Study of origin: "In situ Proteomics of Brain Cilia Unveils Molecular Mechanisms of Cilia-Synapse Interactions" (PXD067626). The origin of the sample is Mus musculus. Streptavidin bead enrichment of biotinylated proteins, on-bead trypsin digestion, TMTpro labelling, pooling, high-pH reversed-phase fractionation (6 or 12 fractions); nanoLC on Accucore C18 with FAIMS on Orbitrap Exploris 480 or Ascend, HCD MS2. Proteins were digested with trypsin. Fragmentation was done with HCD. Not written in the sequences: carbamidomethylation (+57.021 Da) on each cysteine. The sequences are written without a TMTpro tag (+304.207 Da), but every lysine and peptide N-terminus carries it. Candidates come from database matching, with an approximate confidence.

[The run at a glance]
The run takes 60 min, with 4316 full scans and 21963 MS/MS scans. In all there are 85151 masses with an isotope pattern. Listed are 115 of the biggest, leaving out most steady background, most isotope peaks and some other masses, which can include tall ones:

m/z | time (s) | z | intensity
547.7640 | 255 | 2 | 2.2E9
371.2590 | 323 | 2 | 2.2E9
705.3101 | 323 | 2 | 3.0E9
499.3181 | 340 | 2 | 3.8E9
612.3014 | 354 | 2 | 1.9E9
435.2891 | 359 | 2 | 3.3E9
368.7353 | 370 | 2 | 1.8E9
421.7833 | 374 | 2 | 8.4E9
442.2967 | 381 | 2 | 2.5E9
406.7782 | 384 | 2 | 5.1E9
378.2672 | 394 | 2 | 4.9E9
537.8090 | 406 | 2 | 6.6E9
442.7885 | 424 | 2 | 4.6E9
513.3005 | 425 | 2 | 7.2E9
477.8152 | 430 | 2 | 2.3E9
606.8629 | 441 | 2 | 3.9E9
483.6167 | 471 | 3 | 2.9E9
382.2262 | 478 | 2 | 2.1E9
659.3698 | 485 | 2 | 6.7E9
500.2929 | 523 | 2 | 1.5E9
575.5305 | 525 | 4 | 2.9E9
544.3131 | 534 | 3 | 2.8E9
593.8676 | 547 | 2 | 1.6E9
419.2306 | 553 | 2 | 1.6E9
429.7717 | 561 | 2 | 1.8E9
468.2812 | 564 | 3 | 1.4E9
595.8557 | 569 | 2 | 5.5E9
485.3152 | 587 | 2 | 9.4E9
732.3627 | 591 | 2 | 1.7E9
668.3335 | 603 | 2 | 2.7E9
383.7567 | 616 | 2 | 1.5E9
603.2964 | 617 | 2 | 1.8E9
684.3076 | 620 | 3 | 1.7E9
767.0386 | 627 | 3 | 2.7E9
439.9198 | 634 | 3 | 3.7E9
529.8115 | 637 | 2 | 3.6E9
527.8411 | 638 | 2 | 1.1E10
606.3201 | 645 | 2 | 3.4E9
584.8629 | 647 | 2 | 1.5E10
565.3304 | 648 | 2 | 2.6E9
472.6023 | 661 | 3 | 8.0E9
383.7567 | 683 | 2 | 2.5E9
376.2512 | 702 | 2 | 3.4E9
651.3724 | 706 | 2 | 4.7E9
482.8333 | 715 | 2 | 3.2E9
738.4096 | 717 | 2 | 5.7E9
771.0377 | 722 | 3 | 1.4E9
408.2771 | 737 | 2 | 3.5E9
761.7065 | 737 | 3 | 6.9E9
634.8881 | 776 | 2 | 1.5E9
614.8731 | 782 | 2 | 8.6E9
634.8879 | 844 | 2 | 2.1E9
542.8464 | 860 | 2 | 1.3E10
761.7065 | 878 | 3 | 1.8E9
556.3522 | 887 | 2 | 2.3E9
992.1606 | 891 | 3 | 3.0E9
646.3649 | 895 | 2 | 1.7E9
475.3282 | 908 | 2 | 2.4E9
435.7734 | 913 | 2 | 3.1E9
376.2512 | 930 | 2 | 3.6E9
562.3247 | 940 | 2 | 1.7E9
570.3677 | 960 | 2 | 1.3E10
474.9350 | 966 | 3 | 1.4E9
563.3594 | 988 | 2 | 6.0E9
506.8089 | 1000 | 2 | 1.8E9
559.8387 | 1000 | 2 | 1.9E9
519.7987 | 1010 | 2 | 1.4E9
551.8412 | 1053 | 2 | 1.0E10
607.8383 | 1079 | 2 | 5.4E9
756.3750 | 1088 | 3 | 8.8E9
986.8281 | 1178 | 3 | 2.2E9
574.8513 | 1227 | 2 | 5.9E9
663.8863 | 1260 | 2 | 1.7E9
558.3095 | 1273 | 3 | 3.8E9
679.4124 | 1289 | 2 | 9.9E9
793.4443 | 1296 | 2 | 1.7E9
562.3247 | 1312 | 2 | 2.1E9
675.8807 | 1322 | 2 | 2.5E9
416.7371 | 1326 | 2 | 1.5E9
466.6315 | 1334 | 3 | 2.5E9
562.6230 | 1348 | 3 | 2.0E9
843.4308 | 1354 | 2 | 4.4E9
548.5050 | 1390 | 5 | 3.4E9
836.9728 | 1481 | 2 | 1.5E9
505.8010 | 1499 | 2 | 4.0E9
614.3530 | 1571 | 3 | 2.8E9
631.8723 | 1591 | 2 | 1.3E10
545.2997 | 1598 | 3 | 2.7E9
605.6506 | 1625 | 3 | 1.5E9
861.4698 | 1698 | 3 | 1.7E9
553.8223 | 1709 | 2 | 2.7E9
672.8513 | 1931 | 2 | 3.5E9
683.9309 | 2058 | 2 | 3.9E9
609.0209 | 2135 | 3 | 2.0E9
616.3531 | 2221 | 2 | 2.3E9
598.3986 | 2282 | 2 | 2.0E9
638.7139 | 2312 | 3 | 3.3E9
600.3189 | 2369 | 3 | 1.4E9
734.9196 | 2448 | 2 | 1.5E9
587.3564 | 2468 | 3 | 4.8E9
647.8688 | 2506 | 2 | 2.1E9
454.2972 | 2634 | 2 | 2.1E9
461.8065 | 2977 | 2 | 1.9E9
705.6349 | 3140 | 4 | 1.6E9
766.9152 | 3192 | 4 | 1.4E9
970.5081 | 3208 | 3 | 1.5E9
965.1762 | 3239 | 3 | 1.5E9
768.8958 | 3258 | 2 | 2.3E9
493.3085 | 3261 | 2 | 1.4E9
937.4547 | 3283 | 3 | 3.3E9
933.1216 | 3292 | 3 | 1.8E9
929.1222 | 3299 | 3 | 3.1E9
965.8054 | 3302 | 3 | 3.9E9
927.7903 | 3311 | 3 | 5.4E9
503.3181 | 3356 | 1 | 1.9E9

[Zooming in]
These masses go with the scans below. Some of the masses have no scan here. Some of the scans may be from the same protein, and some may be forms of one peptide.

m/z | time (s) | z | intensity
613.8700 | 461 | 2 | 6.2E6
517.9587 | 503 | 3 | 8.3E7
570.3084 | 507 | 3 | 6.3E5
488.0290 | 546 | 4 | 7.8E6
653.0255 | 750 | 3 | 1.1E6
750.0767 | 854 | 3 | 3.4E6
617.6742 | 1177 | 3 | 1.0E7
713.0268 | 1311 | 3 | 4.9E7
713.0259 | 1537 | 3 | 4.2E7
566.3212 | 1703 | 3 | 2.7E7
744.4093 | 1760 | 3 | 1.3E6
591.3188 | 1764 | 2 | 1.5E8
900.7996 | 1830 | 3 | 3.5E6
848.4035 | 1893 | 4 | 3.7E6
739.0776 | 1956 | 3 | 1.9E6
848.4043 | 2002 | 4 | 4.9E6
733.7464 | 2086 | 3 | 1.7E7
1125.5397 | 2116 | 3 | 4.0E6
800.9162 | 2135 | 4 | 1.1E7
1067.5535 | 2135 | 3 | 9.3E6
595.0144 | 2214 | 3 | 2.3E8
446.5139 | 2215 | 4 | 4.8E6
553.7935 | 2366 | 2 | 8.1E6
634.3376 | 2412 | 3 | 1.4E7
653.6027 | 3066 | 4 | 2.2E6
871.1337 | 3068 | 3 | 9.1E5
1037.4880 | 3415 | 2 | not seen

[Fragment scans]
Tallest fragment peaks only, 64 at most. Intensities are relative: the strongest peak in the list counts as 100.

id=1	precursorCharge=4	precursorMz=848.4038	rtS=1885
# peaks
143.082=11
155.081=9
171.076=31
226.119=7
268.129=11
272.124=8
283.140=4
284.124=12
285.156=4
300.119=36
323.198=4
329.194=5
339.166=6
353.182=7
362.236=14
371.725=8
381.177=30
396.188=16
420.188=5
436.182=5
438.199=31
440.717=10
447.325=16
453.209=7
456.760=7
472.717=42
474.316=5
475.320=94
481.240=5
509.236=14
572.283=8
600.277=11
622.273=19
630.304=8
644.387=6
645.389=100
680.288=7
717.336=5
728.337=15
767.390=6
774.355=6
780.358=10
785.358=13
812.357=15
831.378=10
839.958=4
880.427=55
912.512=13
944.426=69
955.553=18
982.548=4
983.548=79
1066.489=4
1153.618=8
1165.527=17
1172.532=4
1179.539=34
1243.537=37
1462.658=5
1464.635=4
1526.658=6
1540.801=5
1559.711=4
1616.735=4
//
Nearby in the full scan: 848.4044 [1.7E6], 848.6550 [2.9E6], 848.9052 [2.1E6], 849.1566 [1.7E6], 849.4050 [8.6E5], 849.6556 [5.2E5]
Sequence: GLP(+15.99)GPP(+15.99)GAP(+15.99)GPQGFQGPPGEP(+15.99)GEP(+15.99)GGSGPM(+15.99)GPR 35%; GLP(+15.99)GPP(+15.99)GAP(+15.99)GPQGFQGPPGEP(+15.99)GEP(+15.99)GGSGP(+15.99)MGPR 5%
The doubt is over which residue is modified.
From: Collagen alpha-1(I) chain (Col1a1, P11087), if the peptide is right
Interpreted peaks (best match):
m/z 143.08: internal P(+15.99)G-CO
m/z 155.08: internal GP
m/z 171.08: internal P(+15.99)G
m/z 226.12: internal PQ
m/z 268.13: internal P(+15.99)GP
m/z 283.14: internal GPQ
m/z 284.12: internal PGE
m/z 300.12: internal GEP(+15.99)
m/z 329.19: y3
m/z 339.17: internal PP(+15.99)GA
m/z 362.24: b1
m/z 381.18: internal P(+15.99)GPP(+15.99)
m/z 396.19: internal P(+15.99)GPQ
m/z 438.20: internal P(+15.99)GPP(+15.99)G
m/z 440.72: y10-CH4SO++
m/z 447.33: a2
m/z 453.21: internal P(+15.99)GPQG
m/z 472.72: y10++
m/z 475.32: b2
m/z 509.24: internal P(+15.99)GPP(+15.99)GA
m/z 600.28: internal P(+15.99)GPQGF
m/z 622.27: y13++
m/z 630.30: y6
m/z 645.39: b4
m/z 717.34: y7
m/z 774.36: y8
m/z 780.36: y17-CH4SO++
m/z 812.36: y17++
m/z 831.38: y9
m/z 880.43: y10-CH4SO
m/z 912.51: b7
m/z 944.43: y10
m/z 955.55: a8
m/z 983.55: b8
m/z 1066.49: y12-CH4SO
m/z 1153.62: b10
m/z 1179.54: y13-CH4SO
m/z 1243.54: y13
m/z 1462.66: y16-CH4SO
m/z 1526.66: y16
m/z 1559.71: y17-CH4SO
m/z 1616.74: y18-CH4SO

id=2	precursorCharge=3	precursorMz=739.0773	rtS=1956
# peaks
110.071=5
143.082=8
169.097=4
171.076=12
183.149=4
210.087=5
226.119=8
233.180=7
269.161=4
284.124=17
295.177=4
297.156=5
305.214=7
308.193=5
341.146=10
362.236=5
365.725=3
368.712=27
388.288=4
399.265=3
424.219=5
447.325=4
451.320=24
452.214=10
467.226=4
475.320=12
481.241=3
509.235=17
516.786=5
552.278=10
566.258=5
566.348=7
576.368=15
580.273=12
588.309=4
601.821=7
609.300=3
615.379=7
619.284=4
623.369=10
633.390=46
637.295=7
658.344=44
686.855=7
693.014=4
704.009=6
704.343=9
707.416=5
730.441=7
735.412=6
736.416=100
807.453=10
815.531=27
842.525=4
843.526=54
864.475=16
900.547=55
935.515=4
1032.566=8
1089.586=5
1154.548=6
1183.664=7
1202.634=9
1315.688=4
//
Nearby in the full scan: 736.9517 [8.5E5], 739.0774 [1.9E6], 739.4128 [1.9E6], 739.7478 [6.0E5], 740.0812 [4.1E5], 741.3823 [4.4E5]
Sequence: GLTGPIGP(+15.99)P(+15.99)GPAGAP(+15.99)GDK 90%
From: Collagen alpha-1(I) chain (Col1a1, P11087)
Interpreted peaks:
m/z 143.08: internal GP(+15.99)-CO
m/z 169.10: internal PA
m/z 171.08: internal GP(+15.99)
m/z 226.12: internal GPA
m/z 284.12: internal GP(+15.99)P(+15.99)
m/z 297.16: internal PAGA
m/z 305.21: cleaved tag
m/z 341.15: internal GP(+15.99)P(+15.99)G
m/z 362.24: b1
m/z 368.71: y4++
m/z 447.33: a2
m/z 451.32: y1
m/z 452.21: internal P(+15.99)P(+15.99)GPA
m/z 467.23: internal P(+15.99)GPAGA
m/z 475.32: b2
m/z 509.24: internal P(+15.99)P(+15.99)GPAG
m/z 516.79: y8++
m/z 566.35: y2
m/z 576.37: b3
m/z 601.82: y10++
m/z 615.38: b4-H2O
m/z 623.37: y3
m/z 633.39: b4
m/z 658.34: y11++
m/z 686.86: y12++
m/z 730.44: b5
m/z 736.42: y4
m/z 807.45: y5
m/z 815.53: a6
m/z 843.53: b6
m/z 864.48: y6
m/z 900.55: b7
m/z 935.52: y7
m/z 1032.57: y8
m/z 1089.59: y9
m/z 1183.66: b10
m/z 1202.63: y10
m/z 1315.69: y11

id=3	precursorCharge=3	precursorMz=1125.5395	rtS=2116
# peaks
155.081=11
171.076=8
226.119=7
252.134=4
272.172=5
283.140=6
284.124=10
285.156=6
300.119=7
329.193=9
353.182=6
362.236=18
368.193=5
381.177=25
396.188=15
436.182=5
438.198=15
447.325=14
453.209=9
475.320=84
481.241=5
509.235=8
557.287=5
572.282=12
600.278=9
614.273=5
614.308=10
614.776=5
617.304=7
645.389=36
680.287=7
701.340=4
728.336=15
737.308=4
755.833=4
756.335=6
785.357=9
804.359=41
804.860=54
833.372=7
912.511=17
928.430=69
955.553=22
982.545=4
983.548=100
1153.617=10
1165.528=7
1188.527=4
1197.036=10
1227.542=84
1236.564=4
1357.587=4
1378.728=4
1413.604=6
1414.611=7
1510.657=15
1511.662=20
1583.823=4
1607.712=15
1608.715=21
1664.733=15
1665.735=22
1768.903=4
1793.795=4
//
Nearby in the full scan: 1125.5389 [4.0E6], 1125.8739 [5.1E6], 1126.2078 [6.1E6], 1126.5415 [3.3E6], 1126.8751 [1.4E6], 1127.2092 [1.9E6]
Sequence: GLP(+15.99)GPP(+15.99)GAP(+15.99)GPQGFQGPPGEP(+15.99)GEP(+15.99)GGSGPMGPR 70%
From: Collagen alpha-1(I) chain (Col1a1, P11087), if the peptide is right
Interpreted peaks:
m/z 155.08: internal GP
m/z 171.08: internal P(+15.99)G
m/z 226.12: internal PQ
m/z 252.13: internal GPP
m/z 272.17: y2
m/z 283.14: internal GPQ
m/z 284.12: internal PGE
m/z 300.12: internal GEP(+15.99)
m/z 329.19: y3
m/z 362.24: b1
m/z 381.18: internal P(+15.99)GPP(+15.99)
m/z 396.19: internal P(+15.99)GPQ
m/z 438.20: internal P(+15.99)GPP(+15.99)G
m/z 447.33: a2
m/z 453.21: internal P(+15.99)GPQG
m/z 475.32: b2
m/z 509.24: internal P(+15.99)GPP(+15.99)GA
m/z 557.29: y5
m/z 600.28: internal P(+15.99)GPQGF
m/z 614.27: y13++
m/z 614.31: y6
m/z 614.78: y13++ isotope
m/z 645.39: b4
m/z 701.34: y7
m/z 755.83: y16++
m/z 756.34: y16++ isotope
m/z 804.36: y17++
m/z 804.86: y17++ isotope
m/z 912.51: b7
m/z 928.43: y10
m/z 955.55: a8
m/z 983.55: b8
m/z 1153.62: b10
m/z 1227.54: y13
m/z 1378.73: b12
m/z 1413.60: y15
m/z 1414.61: y15 isotope
m/z 1510.66: y16
m/z 1511.66: y16 isotope
m/z 1607.71: y17
m/z 1608.72: y17 isotope
m/z 1664.73: y18
m/z 1665.74: y18 isotope

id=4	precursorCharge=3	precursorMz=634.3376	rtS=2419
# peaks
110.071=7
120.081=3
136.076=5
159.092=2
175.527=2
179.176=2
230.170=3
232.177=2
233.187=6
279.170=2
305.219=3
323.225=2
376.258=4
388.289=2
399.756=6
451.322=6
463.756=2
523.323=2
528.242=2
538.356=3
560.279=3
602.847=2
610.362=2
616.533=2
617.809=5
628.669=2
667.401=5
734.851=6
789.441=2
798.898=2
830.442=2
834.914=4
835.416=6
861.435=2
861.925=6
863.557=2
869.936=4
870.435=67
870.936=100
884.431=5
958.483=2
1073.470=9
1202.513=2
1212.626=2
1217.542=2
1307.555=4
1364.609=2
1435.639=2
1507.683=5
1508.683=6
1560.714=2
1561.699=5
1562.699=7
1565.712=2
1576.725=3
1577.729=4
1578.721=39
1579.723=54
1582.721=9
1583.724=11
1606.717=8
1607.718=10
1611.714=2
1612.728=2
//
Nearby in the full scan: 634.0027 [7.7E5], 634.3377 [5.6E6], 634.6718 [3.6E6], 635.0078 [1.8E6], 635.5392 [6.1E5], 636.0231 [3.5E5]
Sequence: AFSGYLGPDESK with a sodium ion in place of a proton (+21.982 Da); the site is not settled 40%
From: S-formylglutathione hydrolase (Esd, Q9R0P3), if the peptide is right
Interpreted peaks:
m/z 120.08: imm(F)
m/z 136.08: imm(Y)
m/z 376.26: b1
m/z 451.32: y1
m/z 523.32: b2
m/z 538.36: y2
m/z 610.36: b3
m/z 617.81: y8++
m/z 628.67: precursor-NH3+++
m/z 667.40: y3
m/z 830.44: b5
m/z 884.43: y5-NH3
m/z 958.48: y6

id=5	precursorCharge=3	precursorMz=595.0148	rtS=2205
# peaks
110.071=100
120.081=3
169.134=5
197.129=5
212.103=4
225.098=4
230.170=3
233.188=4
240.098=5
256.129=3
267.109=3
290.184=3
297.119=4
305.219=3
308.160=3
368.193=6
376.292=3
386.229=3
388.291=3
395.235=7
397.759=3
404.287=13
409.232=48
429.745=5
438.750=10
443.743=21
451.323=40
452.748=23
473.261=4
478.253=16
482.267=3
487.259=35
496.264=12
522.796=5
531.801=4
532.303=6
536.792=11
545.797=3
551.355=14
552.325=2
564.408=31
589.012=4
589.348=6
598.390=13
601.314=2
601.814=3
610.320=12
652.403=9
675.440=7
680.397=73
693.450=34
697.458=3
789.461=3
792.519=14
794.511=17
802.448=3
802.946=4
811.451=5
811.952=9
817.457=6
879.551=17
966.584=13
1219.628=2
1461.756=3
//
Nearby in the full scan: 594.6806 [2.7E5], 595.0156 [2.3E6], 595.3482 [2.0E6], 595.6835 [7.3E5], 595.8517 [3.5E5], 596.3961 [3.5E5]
Sequence: VFEHSSVELK 99%
From: S-formylglutathione hydrolase (Esd, Q9R0P3)
Interpreted peaks:
m/z 110.07: imm(H)
m/z 120.08: imm(F)
m/z 225.10: internal HS
m/z 267.11: internal EH
m/z 376.29: a1
m/z 404.29: b1
m/z 409.23: b4++
m/z 443.74: b5-H2O++
m/z 451.32: y1
m/z 452.75: b5++
m/z 487.26: b6-H2O++
m/z 496.26: b6++
m/z 536.79: b7-H2O++
m/z 545.80: b7++
m/z 551.36: b2
m/z 552.33: y7++
m/z 564.41: y2
m/z 589.01: precursor-H2O+++
m/z 589.35: precursor-H2O+++ isotope
m/z 601.31: b8-H2O++
m/z 601.81: b8-H2O++ isotope
m/z 610.32: b8++
m/z 652.40: a3
m/z 675.44: y3-H2O
m/z 680.40: b3
m/z 693.45: y3
m/z 789.46: a4
m/z 792.52: y4
m/z 817.46: b4
m/z 879.55: y5
m/z 966.58: y6
m/z 1219.63: b8

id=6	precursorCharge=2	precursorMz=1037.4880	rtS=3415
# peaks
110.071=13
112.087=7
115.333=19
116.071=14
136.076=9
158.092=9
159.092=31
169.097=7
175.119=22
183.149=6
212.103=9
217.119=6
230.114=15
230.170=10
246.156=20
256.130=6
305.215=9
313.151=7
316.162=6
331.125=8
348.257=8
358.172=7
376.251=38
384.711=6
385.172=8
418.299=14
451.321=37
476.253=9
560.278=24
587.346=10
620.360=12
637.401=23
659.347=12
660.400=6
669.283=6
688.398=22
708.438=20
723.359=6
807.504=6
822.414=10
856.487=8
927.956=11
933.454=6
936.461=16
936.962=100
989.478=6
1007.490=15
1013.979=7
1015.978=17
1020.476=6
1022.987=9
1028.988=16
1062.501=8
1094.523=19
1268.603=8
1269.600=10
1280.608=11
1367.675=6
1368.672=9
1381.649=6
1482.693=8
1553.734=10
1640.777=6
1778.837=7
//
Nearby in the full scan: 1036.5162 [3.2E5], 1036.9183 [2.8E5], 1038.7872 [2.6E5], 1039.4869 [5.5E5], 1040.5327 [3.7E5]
Sequence: unidentified

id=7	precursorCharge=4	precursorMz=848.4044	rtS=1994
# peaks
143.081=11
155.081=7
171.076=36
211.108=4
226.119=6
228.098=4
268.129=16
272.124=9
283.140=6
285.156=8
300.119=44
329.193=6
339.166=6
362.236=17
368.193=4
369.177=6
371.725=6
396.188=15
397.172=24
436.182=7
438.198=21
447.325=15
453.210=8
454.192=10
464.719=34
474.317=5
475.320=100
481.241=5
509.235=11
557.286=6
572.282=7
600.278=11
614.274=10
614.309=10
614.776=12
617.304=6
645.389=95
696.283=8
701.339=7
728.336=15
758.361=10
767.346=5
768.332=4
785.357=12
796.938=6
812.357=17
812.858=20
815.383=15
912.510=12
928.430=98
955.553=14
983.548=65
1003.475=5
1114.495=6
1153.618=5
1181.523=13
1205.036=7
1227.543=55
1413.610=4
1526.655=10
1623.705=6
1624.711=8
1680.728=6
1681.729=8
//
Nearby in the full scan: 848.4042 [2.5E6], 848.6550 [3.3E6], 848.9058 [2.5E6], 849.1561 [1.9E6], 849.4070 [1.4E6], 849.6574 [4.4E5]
Sequence: GLP(+15.99)GPP(+15.99)GAP(+15.99)GPQGFQGPP(+15.99)GEP(+15.99)GEP(+15.99)GGSGPMGPR 70%
From: Collagen alpha-1(I) chain (Col1a1, P11087), if the peptide is right
Interpreted peaks:
m/z 143.08: internal P(+15.99)G-CO
m/z 155.08: internal GP
m/z 171.08: internal P(+15.99)G
m/z 211.11: internal PP(+15.99)
m/z 226.12: internal PQ
m/z 228.10: internal P(+15.99)GG
m/z 268.13: internal P(+15.99)GP
m/z 283.14: internal GPQ
m/z 300.12: internal P(+15.99)GE
m/z 329.19: y3
m/z 339.17: internal PP(+15.99)GA
m/z 362.24: b1
m/z 396.19: internal P(+15.99)GPQ
m/z 397.17: internal PP(+15.99)GE
m/z 438.20: internal P(+15.99)GPP(+15.99)G
m/z 447.33: a2
m/z 453.21: internal P(+15.99)GPQG
m/z 464.72: y10++
m/z 475.32: b2
m/z 509.24: internal P(+15.99)GPP(+15.99)GA
m/z 557.29: y5
m/z 600.28: internal P(+15.99)GPQGF
m/z 614.27: y13++
m/z 614.31: y6
m/z 614.78: y13++ isotope
m/z 645.39: b4
m/z 701.34: y7
m/z 758.36: y8
m/z 812.36: y17++
m/z 812.86: y17++ isotope
m/z 815.38: y9
m/z 912.51: b7
m/z 928.43: y10
m/z 955.55: a8
m/z 983.55: b8
m/z 1114.50: y12
m/z 1153.62: b10
m/z 1227.54: y13
m/z 1413.61: y15
m/z 1526.66: y16
m/z 1623.71: y17
m/z 1624.71: y17 isotope
m/z 1680.73: y18
m/z 1681.73: y18 isotope

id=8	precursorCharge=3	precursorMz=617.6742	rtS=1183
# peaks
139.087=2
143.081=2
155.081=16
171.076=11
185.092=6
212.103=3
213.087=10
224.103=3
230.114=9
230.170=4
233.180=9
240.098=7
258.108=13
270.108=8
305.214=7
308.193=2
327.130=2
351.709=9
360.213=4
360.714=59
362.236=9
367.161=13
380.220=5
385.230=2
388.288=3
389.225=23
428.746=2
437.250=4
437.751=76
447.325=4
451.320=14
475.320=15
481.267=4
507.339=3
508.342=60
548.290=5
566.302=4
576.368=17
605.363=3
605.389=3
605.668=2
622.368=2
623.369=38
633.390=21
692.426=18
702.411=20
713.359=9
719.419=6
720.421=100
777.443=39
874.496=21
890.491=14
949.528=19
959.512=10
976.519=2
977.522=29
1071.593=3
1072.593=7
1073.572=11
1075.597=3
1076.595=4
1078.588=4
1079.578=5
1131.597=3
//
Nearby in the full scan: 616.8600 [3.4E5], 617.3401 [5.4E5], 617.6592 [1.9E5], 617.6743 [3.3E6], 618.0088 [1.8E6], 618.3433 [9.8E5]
Sequence: GLTGSP(+15.99)GSPGPDGK 70%
From: Collagen alpha-1(I) chain (Col1a1, P11087), if the peptide is right
Interpreted peaks:
m/z 143.08: internal P(+15.99)G-CO
m/z 155.08: internal PG
m/z 171.08: internal P(+15.99)G
m/z 185.09: internal SP
m/z 213.09: internal PD
m/z 240.10: internal GSP(+15.99)-H2O
m/z 258.11: internal GSP(+15.99)
m/z 270.11: internal GPD
m/z 305.21: cleaved tag
m/z 327.13: internal GPDG
m/z 351.71: y4-H2O++
m/z 360.71: y4++
m/z 362.24: b1
m/z 367.16: internal PGPD
m/z 380.22: y5-H2O++
m/z 389.23: y5++
m/z 428.75: y6-H2O++
m/z 437.75: y6++
m/z 447.33: a2
m/z 451.32: y1
m/z 475.32: b2
m/z 481.27: y7++
m/z 508.34: y2
m/z 566.30: y9++
m/z 576.37: b3
m/z 605.36: y3-H2O
m/z 623.37: y3
m/z 633.39: b4
m/z 692.43: a5
m/z 702.41: b5-H2O
m/z 720.42: b5
m/z 777.44: y5
m/z 874.50: y6
m/z 890.49: b7
m/z 949.53: a8
m/z 959.51: b8-H2O
m/z 977.52: b8
m/z 1131.60: b10

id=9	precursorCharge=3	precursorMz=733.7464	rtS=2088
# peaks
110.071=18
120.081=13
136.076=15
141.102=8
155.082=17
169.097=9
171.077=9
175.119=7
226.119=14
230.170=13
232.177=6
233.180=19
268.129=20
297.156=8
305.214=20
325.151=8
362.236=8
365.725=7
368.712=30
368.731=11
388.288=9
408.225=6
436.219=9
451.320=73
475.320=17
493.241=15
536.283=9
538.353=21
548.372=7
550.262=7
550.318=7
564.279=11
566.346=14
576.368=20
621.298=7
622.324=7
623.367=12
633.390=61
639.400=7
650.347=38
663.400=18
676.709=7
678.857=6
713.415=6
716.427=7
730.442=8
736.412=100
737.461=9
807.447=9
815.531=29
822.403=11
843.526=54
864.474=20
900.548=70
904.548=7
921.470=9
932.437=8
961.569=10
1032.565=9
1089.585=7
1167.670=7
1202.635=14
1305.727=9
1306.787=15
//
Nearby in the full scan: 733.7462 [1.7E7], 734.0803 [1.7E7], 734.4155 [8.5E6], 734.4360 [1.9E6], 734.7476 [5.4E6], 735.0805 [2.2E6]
Compared with scan 2, the neutral mass is about 15.99 Da lighter. The peaks in common include that scan's y3, y4, y4++, y5, y6, y8, y9 and y10. Moved by the same mass, divided by the ion's charge: scan 2's b10 to 1167.67, y11++ to 650.35, y12++ to 678.86.
Sequence: GLTGPIGPP(+15.99)GPAGAP(+15.99)GDK 90%
From: Collagen alpha-1(I) chain (Col1a1, P11087)
Interpreted peaks:
m/z 141.10: internal PA-CO
m/z 155.08: internal GP
m/z 169.10: internal PA
m/z 171.08: internal P(+15.99)G
m/z 226.12: internal GPA
m/z 268.13: internal GPP(+15.99)
m/z 297.16: internal PAGA
m/z 305.21: cleaved tag
m/z 325.15: internal GPP(+15.99)G
m/z 362.24: b1
m/z 368.71: y4++
m/z 436.22: internal PP(+15.99)GPA
m/z 451.32: y1
m/z 475.32: b2
m/z 493.24: internal PP(+15.99)GPAG
m/z 548.37: a3
m/z 566.35: y2
m/z 576.37: b3
m/z 623.37: y3
m/z 633.39: b4
m/z 650.35: y11++
m/z 678.86: y12++
m/z 730.44: b5
m/z 736.41: y4
m/z 807.45: y5
m/z 815.53: a6
m/z 843.53: b6
m/z 864.47: y6
m/z 900.55: b7
m/z 1032.57: y8
m/z 1089.59: y9
m/z 1167.67: b10
m/z 1202.64: y10

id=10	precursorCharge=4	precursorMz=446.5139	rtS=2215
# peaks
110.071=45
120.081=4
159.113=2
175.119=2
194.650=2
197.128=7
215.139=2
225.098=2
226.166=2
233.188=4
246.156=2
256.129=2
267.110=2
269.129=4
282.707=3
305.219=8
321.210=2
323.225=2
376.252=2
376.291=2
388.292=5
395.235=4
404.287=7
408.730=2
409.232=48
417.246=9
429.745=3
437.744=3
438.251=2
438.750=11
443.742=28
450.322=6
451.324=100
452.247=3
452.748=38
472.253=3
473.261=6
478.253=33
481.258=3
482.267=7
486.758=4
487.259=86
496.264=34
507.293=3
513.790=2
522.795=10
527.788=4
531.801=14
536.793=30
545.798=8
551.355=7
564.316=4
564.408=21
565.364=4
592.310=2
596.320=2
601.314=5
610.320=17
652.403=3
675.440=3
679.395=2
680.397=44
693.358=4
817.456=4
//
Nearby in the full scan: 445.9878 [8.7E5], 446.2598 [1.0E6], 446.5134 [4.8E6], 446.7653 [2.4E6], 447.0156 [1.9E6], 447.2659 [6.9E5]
Same neutral mass as scan 5, in a different charge state and at about the same time. The peaks in common include scan 5's b4, b4++, b5++, b6++, b7++, b8++, y1 and y2.
Sequence: VFEHSSVELK 90%
From: S-formylglutathione hydrolase (Esd, Q9R0P3)
Interpreted peaks:
m/z 110.07: imm(H)
m/z 120.08: imm(F)
m/z 225.10: internal HS
m/z 226.17: y1++
m/z 267.11: internal EH
m/z 282.71: y2++
m/z 376.29: a1
m/z 404.29: b1
m/z 409.23: b4++
m/z 443.74: b5-H2O++
m/z 451.32: y1
m/z 452.75: b5++
m/z 487.26: b6-H2O++
m/z 496.26: b6++
m/z 536.79: b7-H2O++
m/z 545.80: b7++
m/z 551.36: b2
m/z 564.41: y2
m/z 601.31: b8-H2O++
m/z 610.32: b8++
m/z 652.40: a3
m/z 675.44: y3-H2O
m/z 680.40: b3
m/z 817.46: b4

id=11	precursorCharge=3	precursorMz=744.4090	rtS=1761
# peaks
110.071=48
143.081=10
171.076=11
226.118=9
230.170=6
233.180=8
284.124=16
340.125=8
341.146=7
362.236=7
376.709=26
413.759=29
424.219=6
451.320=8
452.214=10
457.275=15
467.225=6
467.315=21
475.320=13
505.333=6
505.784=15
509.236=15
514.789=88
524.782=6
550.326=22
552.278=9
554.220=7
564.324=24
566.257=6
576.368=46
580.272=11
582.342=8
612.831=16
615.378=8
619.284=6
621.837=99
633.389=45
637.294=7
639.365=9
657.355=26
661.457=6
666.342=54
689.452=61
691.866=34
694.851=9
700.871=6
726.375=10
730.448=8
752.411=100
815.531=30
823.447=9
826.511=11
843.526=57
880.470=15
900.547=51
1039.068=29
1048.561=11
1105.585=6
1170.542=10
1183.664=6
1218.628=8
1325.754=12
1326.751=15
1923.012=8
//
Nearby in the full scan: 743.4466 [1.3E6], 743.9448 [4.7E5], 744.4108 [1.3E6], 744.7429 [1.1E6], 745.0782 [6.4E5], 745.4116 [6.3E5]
Sequence: unknown

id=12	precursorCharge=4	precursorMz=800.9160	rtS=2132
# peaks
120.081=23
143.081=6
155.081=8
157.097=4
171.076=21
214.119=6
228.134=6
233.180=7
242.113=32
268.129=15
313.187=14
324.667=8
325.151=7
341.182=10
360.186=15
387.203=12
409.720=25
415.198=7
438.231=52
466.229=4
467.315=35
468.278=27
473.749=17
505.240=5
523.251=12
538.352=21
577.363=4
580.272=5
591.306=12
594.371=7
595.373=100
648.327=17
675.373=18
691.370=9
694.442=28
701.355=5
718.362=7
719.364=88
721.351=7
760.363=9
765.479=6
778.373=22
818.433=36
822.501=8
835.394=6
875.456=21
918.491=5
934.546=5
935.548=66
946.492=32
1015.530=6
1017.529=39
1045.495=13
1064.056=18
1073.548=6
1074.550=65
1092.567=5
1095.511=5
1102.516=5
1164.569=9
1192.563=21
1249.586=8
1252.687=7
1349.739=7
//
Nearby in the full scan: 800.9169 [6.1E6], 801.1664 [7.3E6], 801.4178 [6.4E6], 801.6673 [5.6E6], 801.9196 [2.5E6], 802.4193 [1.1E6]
Sequence: no confident match

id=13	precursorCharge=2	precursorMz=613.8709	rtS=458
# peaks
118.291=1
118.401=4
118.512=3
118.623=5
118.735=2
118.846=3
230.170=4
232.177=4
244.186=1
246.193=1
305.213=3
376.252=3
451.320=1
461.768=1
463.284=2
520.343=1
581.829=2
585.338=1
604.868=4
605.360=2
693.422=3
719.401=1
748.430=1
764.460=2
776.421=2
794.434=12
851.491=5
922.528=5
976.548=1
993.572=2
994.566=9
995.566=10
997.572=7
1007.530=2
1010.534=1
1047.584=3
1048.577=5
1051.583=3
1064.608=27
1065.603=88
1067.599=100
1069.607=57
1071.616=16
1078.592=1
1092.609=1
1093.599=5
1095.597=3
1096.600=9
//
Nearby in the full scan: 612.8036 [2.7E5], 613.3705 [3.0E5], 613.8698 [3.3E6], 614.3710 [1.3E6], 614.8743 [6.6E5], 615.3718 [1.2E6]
Sequence: no peptide assigned

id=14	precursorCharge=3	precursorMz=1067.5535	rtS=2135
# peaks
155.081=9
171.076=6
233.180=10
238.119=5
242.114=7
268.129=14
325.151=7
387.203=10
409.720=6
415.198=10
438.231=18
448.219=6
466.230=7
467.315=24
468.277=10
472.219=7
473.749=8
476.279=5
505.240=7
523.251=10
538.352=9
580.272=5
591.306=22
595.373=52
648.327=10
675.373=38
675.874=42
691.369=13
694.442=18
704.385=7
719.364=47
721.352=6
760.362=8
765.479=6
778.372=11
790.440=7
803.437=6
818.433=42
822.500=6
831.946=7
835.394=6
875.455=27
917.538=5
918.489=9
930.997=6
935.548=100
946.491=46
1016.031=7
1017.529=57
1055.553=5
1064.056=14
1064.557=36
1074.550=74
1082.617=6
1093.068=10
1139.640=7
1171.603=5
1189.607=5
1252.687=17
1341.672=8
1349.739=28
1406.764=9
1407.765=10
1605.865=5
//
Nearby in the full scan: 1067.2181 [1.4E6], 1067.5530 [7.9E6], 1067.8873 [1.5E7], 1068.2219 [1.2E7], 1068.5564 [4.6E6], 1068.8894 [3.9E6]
Sequence: no reliable match

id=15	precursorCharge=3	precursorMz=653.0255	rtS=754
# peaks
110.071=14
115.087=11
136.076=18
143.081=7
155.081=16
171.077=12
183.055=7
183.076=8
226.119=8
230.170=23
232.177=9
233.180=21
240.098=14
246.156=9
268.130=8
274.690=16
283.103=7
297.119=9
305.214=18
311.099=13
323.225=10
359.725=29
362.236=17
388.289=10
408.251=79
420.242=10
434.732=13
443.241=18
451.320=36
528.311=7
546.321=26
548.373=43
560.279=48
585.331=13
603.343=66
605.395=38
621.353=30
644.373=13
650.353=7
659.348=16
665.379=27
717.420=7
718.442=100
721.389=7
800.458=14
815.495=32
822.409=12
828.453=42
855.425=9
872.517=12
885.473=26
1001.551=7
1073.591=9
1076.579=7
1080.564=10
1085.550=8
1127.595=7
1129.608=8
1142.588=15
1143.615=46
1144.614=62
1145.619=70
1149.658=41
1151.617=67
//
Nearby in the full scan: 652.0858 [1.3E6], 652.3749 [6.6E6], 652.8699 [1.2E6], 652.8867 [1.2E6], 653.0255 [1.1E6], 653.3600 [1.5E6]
Sequence: GPSGPQGP(+15.99)SGPP(+15.99)GPK 75%
From: Collagen alpha-1(I) chain (Col1a1, P11087), if the peptide is right
Interpreted peaks:
m/z 143.08: internal GP(+15.99)-CO
m/z 155.08: internal GP
m/z 171.08: internal GP(+15.99)
m/z 226.12: internal PQ
m/z 268.13: internal GPP(+15.99)
m/z 274.69: y2++
m/z 305.21: cleaved tag
m/z 359.73: y4++
m/z 362.24: b1
m/z 408.25: y5++
m/z 451.32: y1
m/z 528.31: b3-H2O
m/z 546.32: b3
m/z 548.37: y2
m/z 585.33: b4-H2O
m/z 603.34: b4
m/z 605.40: y3
m/z 718.44: y4
m/z 800.46: a6
m/z 815.50: y5
m/z 828.45: b6
m/z 872.52: y6
m/z 885.47: b7
m/z 1085.55: b9
m/z 1129.61: y9

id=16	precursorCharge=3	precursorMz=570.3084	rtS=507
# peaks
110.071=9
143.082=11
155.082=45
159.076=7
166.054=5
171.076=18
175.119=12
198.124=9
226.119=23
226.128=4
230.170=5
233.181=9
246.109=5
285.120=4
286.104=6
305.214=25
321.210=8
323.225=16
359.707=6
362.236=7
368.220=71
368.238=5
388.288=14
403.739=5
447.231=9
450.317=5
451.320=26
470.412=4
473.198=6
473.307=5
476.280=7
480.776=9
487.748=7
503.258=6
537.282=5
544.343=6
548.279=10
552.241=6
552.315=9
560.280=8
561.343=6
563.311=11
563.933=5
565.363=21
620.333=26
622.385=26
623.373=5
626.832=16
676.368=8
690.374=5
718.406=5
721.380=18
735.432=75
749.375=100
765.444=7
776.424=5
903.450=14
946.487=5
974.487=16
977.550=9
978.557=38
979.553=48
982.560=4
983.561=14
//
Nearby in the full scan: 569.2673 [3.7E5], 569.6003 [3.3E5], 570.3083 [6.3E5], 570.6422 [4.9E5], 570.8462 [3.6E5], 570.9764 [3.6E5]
Sequence: GNSGEPGAP(+15.99)GNK 90%
From: Collagen alpha-1(I) chain (Col1a1, P11087)
Interpreted peaks:
m/z 143.08: internal P(+15.99)G-CO
m/z 155.08: internal PG
m/z 171.08: internal P(+15.99)G
m/z 226.12: internal PGA
m/z 285.12: internal P(+15.99)GN
m/z 305.21: cleaved tag
m/z 359.71: y4-NH3++
m/z 362.24: b1
m/z 368.22: y4++
m/z 403.74: y5++
m/z 451.32: y1
m/z 476.28: b2
m/z 480.78: y7++
m/z 563.31: b3
m/z 565.36: y2
m/z 620.33: b4
m/z 622.39: y3
m/z 718.41: y4-NH3
m/z 721.38: a5
m/z 735.43: y4
m/z 749.38: b5
m/z 903.45: b7
m/z 946.49: a8
m/z 974.49: b8

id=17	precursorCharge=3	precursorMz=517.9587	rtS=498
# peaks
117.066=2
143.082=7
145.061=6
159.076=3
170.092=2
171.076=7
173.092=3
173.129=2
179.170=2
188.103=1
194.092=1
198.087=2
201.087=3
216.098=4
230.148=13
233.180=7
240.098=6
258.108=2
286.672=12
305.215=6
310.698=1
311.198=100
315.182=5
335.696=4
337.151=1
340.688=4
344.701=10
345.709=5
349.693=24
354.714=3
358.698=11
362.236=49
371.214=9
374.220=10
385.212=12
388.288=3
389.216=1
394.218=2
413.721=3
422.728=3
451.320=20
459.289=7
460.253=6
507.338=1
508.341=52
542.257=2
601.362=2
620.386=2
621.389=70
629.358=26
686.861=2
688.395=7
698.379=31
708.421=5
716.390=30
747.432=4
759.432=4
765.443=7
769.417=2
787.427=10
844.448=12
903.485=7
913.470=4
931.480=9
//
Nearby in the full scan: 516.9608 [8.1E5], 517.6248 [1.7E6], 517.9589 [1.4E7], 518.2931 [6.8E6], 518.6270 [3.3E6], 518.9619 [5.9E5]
Sequence: GPP(+15.99)GSAGSP(+15.99)GK 75%
From: Collagen alpha-1(I) chain (Col1a1, P11087), if the peptide is right
Interpreted peaks:
m/z 117.07: internal GS-CO
m/z 143.08: internal P(+15.99)G-CO
m/z 145.06: internal GS
m/z 159.08: internal SA
m/z 171.08: internal P(+15.99)G
m/z 173.09: internal SP(+15.99)-CO
m/z 198.09: internal GSA-H2O
m/z 201.09: internal SP(+15.99)
m/z 216.10: internal GSA
m/z 240.10: internal P(+15.99)GS-H2O
m/z 258.11: internal P(+15.99)GS
m/z 305.22: cleaved tag
m/z 311.20: y3++
m/z 345.71: y4-H2O++
m/z 354.71: y4++
m/z 362.24: b1
m/z 374.22: y5-H2O++
m/z 451.32: y1
m/z 459.29: b2
m/z 508.34: y2
m/z 601.36: a4
m/z 621.39: y3
m/z 629.36: b4
m/z 688.40: a5
m/z 698.38: b5-H2O
m/z 708.42: y4
m/z 716.39: b5
m/z 747.43: y5-H2O
m/z 759.43: a6
m/z 765.44: y5
m/z 769.42: b6-H2O
m/z 787.43: b6
m/z 844.45: b7
m/z 903.49: a8
m/z 913.47: b8-H2O
m/z 931.48: b8

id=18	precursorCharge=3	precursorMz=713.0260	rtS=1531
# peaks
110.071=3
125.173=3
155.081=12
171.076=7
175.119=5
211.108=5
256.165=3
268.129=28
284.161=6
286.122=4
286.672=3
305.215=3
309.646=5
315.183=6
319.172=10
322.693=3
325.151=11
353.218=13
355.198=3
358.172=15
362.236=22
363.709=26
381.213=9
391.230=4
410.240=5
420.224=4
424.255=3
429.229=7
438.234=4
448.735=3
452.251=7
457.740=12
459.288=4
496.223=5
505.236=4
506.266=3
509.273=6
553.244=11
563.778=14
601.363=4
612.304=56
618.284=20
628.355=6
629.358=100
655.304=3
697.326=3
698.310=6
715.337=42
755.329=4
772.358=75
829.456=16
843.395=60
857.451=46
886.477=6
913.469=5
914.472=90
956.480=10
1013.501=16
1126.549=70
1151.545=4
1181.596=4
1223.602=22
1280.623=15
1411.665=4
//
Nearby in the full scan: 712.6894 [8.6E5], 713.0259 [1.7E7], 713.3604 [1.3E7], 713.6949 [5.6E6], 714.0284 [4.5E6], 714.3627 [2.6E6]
Sequence: GPP(+15.99)GPMGPP(+15.99)GLAGPP(+15.99)GESGR 75%
From: Collagen alpha-1(I) chain (Col1a1, P11087), if the peptide is right
Interpreted peaks:
m/z 155.08: internal GP
m/z 171.08: internal P(+15.99)G
m/z 175.12: y1
m/z 211.11: internal PP(+15.99)
m/z 268.13: internal PP(+15.99)G
m/z 284.16: internal P(+15.99)GL
m/z 286.12: internal GPM
m/z 305.22: cleaved tag
m/z 309.65: y6++
m/z 319.17: y3
m/z 325.15: internal GPP(+15.99)G
m/z 355.20: internal P(+15.99)GLA
m/z 358.17: y7++
m/z 362.24: b1
m/z 381.21: internal PP(+15.99)GL
m/z 452.25: internal PP(+15.99)GLA
m/z 459.29: b2
m/z 496.22: internal PP(+15.99)GPM
m/z 505.24: y5
m/z 509.27: internal PP(+15.99)GLAG
m/z 553.24: internal PP(+15.99)GPMG
m/z 563.78: y12++
m/z 601.36: a4
m/z 612.30: y13++
m/z 618.28: y6
m/z 629.36: b4
m/z 697.33: y7-H2O
m/z 698.31: y7-NH3
m/z 715.34: y7
m/z 755.33: y8-NH3
m/z 772.36: y8
m/z 829.46: a6
m/z 843.40: y9
m/z 857.45: b6
m/z 886.48: a7
m/z 914.47: b7
m/z 956.48: y10
m/z 1013.50: y11
m/z 1126.55: y12
m/z 1181.60: b10
m/z 1223.60: y13
m/z 1280.62: y14
m/z 1411.67: y15

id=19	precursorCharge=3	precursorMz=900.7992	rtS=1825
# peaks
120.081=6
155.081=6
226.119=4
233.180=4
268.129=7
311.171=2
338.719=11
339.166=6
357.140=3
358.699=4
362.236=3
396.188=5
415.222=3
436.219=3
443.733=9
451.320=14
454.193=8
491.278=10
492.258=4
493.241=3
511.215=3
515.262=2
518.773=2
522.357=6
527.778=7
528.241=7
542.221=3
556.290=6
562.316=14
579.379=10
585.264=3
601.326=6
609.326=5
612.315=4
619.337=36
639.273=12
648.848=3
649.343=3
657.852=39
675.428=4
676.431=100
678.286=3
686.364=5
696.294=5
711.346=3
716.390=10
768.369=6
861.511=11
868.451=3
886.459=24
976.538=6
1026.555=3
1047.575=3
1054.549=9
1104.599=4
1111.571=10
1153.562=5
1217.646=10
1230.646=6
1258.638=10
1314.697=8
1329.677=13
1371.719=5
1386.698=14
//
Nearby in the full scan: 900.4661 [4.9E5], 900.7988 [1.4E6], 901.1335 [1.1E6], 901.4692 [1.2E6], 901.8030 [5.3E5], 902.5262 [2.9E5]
Sequence: GEAGPP(+15.99)GPAGFAGPP(+15.99)GADGQPGAK 75%
From: Collagen alpha-1(I) chain (Col1a1, P11087), if the peptide is right
Interpreted peaks:
m/z 120.08: imm(F)
m/z 155.08: internal GP
m/z 226.12: internal QP
m/z 268.13: internal GPP(+15.99)
m/z 338.72: y4++
m/z 339.17: internal AGPP(+15.99)
m/z 357.14: internal P(+15.99)GAD
m/z 362.24: b1
m/z 396.19: internal P(+15.99)GPAG
m/z 436.22: internal PP(+15.99)GPA
m/z 451.32: y1
m/z 454.19: internal PP(+15.99)GAD
m/z 491.28: b2
m/z 493.24: internal PP(+15.99)GPAG
m/z 511.22: internal PP(+15.99)GADG
m/z 522.36: y2
m/z 542.22: internal P(+15.99)GADGQ
m/z 562.32: b3
m/z 579.38: y3
m/z 601.33: b4-H2O
m/z 609.33: y10++
m/z 619.34: b4
m/z 648.85: y11-H2O++
m/z 649.34: y11-NH3++
m/z 657.85: y11++
m/z 676.43: y4
m/z 686.36: y12++
m/z 716.39: b5
m/z 861.51: y6
m/z 868.45: b7-H2O
m/z 886.46: b7
m/z 976.54: y7
m/z 1026.56: a9
m/z 1047.58: y8
m/z 1054.55: b9
m/z 1104.60: y9
m/z 1111.57: b10
m/z 1217.65: y10
m/z 1230.65: a11
m/z 1258.64: b11
m/z 1314.70: y11
m/z 1329.68: b12
m/z 1371.72: y12
m/z 1386.70: b13

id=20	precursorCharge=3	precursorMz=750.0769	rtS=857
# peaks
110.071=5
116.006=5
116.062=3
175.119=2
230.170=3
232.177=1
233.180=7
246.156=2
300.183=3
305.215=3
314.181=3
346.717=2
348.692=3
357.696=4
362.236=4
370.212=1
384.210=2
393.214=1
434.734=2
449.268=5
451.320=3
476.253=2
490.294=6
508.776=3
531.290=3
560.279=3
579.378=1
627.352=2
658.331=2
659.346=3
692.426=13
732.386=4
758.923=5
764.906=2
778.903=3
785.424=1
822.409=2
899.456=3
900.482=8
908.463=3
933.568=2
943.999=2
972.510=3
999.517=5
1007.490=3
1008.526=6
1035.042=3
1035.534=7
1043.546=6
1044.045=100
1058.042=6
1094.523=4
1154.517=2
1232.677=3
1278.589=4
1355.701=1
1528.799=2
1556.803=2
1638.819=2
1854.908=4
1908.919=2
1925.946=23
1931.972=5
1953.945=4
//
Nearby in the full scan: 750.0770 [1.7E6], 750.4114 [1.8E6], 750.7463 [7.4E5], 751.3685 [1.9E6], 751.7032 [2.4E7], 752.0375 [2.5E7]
Sequence: GSPGEAGRP(+15.99)GEAGLP(+15.99)GAK 40%
From: Collagen alpha-1(I) chain (Col1a1, P11087), if the peptide is right
Interpreted peaks:
m/z 305.22: cleaved tag
m/z 346.72: y4++
m/z 362.24: b1
m/z 449.27: b2
m/z 451.32: y1
m/z 508.78: b8++
m/z 579.38: y3
m/z 658.33: b11++
m/z 692.43: y4
m/z 732.39: b5
m/z 758.92: y13++
m/z 778.90: b14++
m/z 899.46: b17++
m/z 900.48: y16++
m/z 933.57: y7
m/z 944.00: y17++
m/z 999.52: b8-NH3
m/z 1232.68: y10
m/z 1528.80: a14
m/z 1556.80: b14

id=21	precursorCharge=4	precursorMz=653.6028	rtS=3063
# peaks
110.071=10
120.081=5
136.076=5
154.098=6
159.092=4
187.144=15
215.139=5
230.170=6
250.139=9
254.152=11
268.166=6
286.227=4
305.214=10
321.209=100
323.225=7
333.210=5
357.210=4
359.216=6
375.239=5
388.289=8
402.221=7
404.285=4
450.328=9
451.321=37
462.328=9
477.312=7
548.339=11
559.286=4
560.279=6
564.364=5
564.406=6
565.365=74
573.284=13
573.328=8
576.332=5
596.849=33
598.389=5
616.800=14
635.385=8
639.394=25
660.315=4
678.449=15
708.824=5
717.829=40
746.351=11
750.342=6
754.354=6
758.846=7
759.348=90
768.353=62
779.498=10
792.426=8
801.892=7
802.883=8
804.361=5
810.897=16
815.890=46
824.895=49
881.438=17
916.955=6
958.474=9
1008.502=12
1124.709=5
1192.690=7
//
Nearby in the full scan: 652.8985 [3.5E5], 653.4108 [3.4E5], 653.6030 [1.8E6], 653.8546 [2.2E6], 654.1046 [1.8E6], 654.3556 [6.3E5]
Sequence: VCIDSEHSSDTLLATLNK 99%
From: Copper transport protein ATOX1 (Atox1, O08997)
Interpreted peaks:
m/z 110.07: imm(H)
m/z 187.14: internal TL-CO
m/z 215.14: internal TL
m/z 305.21: cleaved tag
m/z 404.29: b1
m/z 451.32: y1
m/z 548.34: y2-NH3
m/z 565.37: y2
m/z 573.28: b7++
m/z 616.80: b8++
m/z 660.32: b9++
m/z 678.45: y3
m/z 708.82: b10-H2O++
m/z 717.83: b10++
m/z 759.35: b11-H2O++
m/z 768.35: b11++
m/z 779.50: y4
m/z 792.43: b4
m/z 815.89: b12-H2O++
m/z 824.90: b12++
m/z 881.44: b13++
m/z 916.96: b14++
m/z 958.47: b15-H2O++
m/z 1008.50: b6

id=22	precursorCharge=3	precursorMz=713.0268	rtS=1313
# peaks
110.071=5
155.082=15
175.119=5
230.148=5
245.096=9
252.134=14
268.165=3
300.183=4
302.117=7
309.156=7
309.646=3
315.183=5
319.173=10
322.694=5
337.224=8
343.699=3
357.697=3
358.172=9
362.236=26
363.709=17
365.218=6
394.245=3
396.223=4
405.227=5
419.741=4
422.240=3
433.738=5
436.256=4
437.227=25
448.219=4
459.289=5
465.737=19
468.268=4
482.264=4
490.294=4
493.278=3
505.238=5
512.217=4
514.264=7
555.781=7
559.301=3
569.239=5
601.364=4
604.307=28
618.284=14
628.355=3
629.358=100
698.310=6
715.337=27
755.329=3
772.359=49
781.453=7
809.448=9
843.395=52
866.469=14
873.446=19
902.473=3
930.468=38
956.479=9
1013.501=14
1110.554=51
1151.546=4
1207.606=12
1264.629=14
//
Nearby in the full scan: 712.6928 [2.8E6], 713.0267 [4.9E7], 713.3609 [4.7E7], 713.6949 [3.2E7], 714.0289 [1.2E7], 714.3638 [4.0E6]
Sequence: GPP(+15.99)GPM(+15.99)GPPGLAGPP(+15.99)GESGR 65%; GPP(+15.99)GP(+15.99)MGPPGLAGPP(+15.99)GESGR 5%
The doubt is over which residue is modified.
From: Collagen alpha-1(I) chain (Col1a1, P11087), if the peptide is right
Interpreted peaks (best match):
m/z 155.08: internal GP
m/z 175.12: y1
m/z 245.10: internal PM(+15.99)
m/z 252.13: internal GPP
m/z 268.17: internal PGL
m/z 302.12: internal GPM(+15.99)
m/z 309.16: internal GPPG
m/z 309.65: y6++
m/z 319.17: y3
m/z 358.17: y7++
m/z 362.24: b1
m/z 365.22: internal PPGL
m/z 396.22: internal PGLAG
m/z 436.26: internal PPGLA
m/z 448.22: y4
m/z 459.29: b2
m/z 493.28: internal PPGLAG
m/z 505.24: y5
m/z 512.22: internal PP(+15.99)GPM(+15.99)
m/z 555.78: y12++
m/z 569.24: internal PP(+15.99)GPM(+15.99)G
m/z 601.36: a4
m/z 604.31: y13++
m/z 618.28: y6
m/z 629.36: b4
m/z 698.31: y7-NH3
m/z 715.34: y7
m/z 755.33: y8-NH3
m/z 772.36: y8
m/z 809.45: b6-CH4SO
m/z 843.40: y9
m/z 866.47: b7-CH4SO
m/z 873.45: b6
m/z 902.47: a7
m/z 930.47: b7
m/z 956.48: y10
m/z 1013.50: y11
m/z 1110.55: y12
m/z 1207.61: y13
m/z 1264.63: y14

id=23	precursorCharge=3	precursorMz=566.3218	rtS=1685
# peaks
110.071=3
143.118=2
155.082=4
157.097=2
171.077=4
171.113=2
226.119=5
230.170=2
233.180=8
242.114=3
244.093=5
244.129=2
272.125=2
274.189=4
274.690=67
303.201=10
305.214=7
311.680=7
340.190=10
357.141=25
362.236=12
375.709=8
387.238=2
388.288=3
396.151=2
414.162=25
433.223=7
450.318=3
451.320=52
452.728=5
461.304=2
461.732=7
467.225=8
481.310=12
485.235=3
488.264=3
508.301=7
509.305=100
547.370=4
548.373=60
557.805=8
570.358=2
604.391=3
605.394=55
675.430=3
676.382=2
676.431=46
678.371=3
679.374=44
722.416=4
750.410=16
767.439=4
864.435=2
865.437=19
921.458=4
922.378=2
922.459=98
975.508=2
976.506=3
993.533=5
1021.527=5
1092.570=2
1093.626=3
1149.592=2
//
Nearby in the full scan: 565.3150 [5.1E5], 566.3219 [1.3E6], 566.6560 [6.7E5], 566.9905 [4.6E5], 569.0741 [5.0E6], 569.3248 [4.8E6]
Sequence: GFP(+15.99)GADGVAGPK 75%
From: Collagen alpha-1(I) chain (Col1a1, P11087), if the peptide is right
Interpreted peaks:
m/z 143.12: internal VA-CO
m/z 155.08: internal GP
m/z 157.10: internal GV
m/z 171.08: internal P(+15.99)G
m/z 171.11: internal VA
m/z 226.12: internal AGP
m/z 242.11: internal P(+15.99)GA
m/z 244.09: internal GAD
m/z 272.13: internal DGV
m/z 274.69: y2++
m/z 303.20: y3++
m/z 305.21: cleaved tag
m/z 357.14: internal P(+15.99)GAD
m/z 362.24: b1
m/z 414.16: internal P(+15.99)GADG
m/z 451.32: y1
m/z 481.31: a2
m/z 509.31: b2
m/z 548.37: y2
m/z 605.39: y3
m/z 676.43: y4
m/z 679.37: b4
m/z 722.42: a5
m/z 750.41: b5
m/z 865.44: b6
m/z 922.46: b7
m/z 993.53: a8
m/z 1021.53: b8
m/z 1092.57: b9
m/z 1149.59: b10

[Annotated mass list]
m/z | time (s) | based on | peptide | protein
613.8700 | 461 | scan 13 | unknown | -
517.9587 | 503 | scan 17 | GPP(+15.99)GSAGSP(+15.99)GK (uncertain) | Col1a1, if the peptide is right
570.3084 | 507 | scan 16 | GNSGEPGAP(+15.99)GNK | Col1a1
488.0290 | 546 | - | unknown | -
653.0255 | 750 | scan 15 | GPSGPQGP(+15.99)SGPP(+15.99)GPK (uncertain) | Col1a1, if the peptide is right
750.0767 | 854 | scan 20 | GSPGEAGRP(+15.99)GEAGLP(+15.99)GAK (only a guess) | Col1a1, if the peptide is right
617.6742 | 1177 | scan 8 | GLTGSP(+15.99)GSPGPDGK (uncertain) | Col1a1, if the peptide is right
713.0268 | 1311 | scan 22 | GPP(+15.99)GPM(+15.99)GPPGLAGPP(+15.99)GESGR (uncertain) | Col1a1, if the peptide is right
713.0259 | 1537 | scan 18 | GPP(+15.99)GPMGPP(+15.99)GLAGPP(+15.99)GESGR (uncertain) | Col1a1, if the peptide is right
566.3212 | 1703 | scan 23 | GFP(+15.99)GADGVAGPK (uncertain) | Col1a1, if the peptide is right
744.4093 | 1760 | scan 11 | unknown | -
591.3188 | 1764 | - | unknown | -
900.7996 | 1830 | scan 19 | GEAGPP(+15.99)GPAGFAGPP(+15.99)GADGQPGAK (uncertain) | Col1a1, if the peptide is right
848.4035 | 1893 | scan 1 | GLP(+15.99)GPP(+15.99)GAP(+15.99)GPQGFQGPPGEP(+15.99)GEP(+15.99)GGSGPM(+15.99)GPR (only a guess) | Col1a1, if the peptide is right
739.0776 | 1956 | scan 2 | GLTGPIGP(+15.99)P(+15.99)GPAGAP(+15.99)GDK | Col1a1
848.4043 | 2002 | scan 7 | GLP(+15.99)GPP(+15.99)GAP(+15.99)GPQGFQGPP(+15.99)GEP(+15.99)GEP(+15.99)GGSGPMGPR (uncertain) | Col1a1, if the peptide is right
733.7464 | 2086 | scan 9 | GLTGPIGPP(+15.99)GPAGAP(+15.99)GDK | Col1a1
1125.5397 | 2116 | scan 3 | GLP(+15.99)GPP(+15.99)GAP(+15.99)GPQGFQGPPGEP(+15.99)GEP(+15.99)GGSGPMGPR (uncertain) | Col1a1, if the peptide is right
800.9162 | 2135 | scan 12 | unknown | -
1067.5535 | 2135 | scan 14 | unknown | -
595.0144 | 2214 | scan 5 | VFEHSSVELK | Esd
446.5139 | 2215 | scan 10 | VFEHSSVELK | Esd
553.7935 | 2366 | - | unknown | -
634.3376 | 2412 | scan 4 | AFSGYLGPDESK and a sodium ion in place of a proton (+21.982 Da), position not fixed by the fragments (only a guess) | Esd, if the peptide is right
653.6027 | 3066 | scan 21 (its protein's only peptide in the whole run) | VCIDSEHSSDTLLATLNK | Atox1 (rests on one peptide)
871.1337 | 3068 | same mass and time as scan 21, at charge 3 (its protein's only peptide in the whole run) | VCIDSEHSSDTLLATLNK | Atox1 (rests on one peptide)
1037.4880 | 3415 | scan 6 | unknown | -

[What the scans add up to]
- Scans 2, 9 and 16: 2 peptides of Collagen alpha-1(I) chain (Col1a1, P11087). These scans cover residues 420-431 and 753-770 of its 1453 residues. Scans 1, 3, 7, 8, 15, 17, 18, 19, 20, 22 and 23 may belong here too.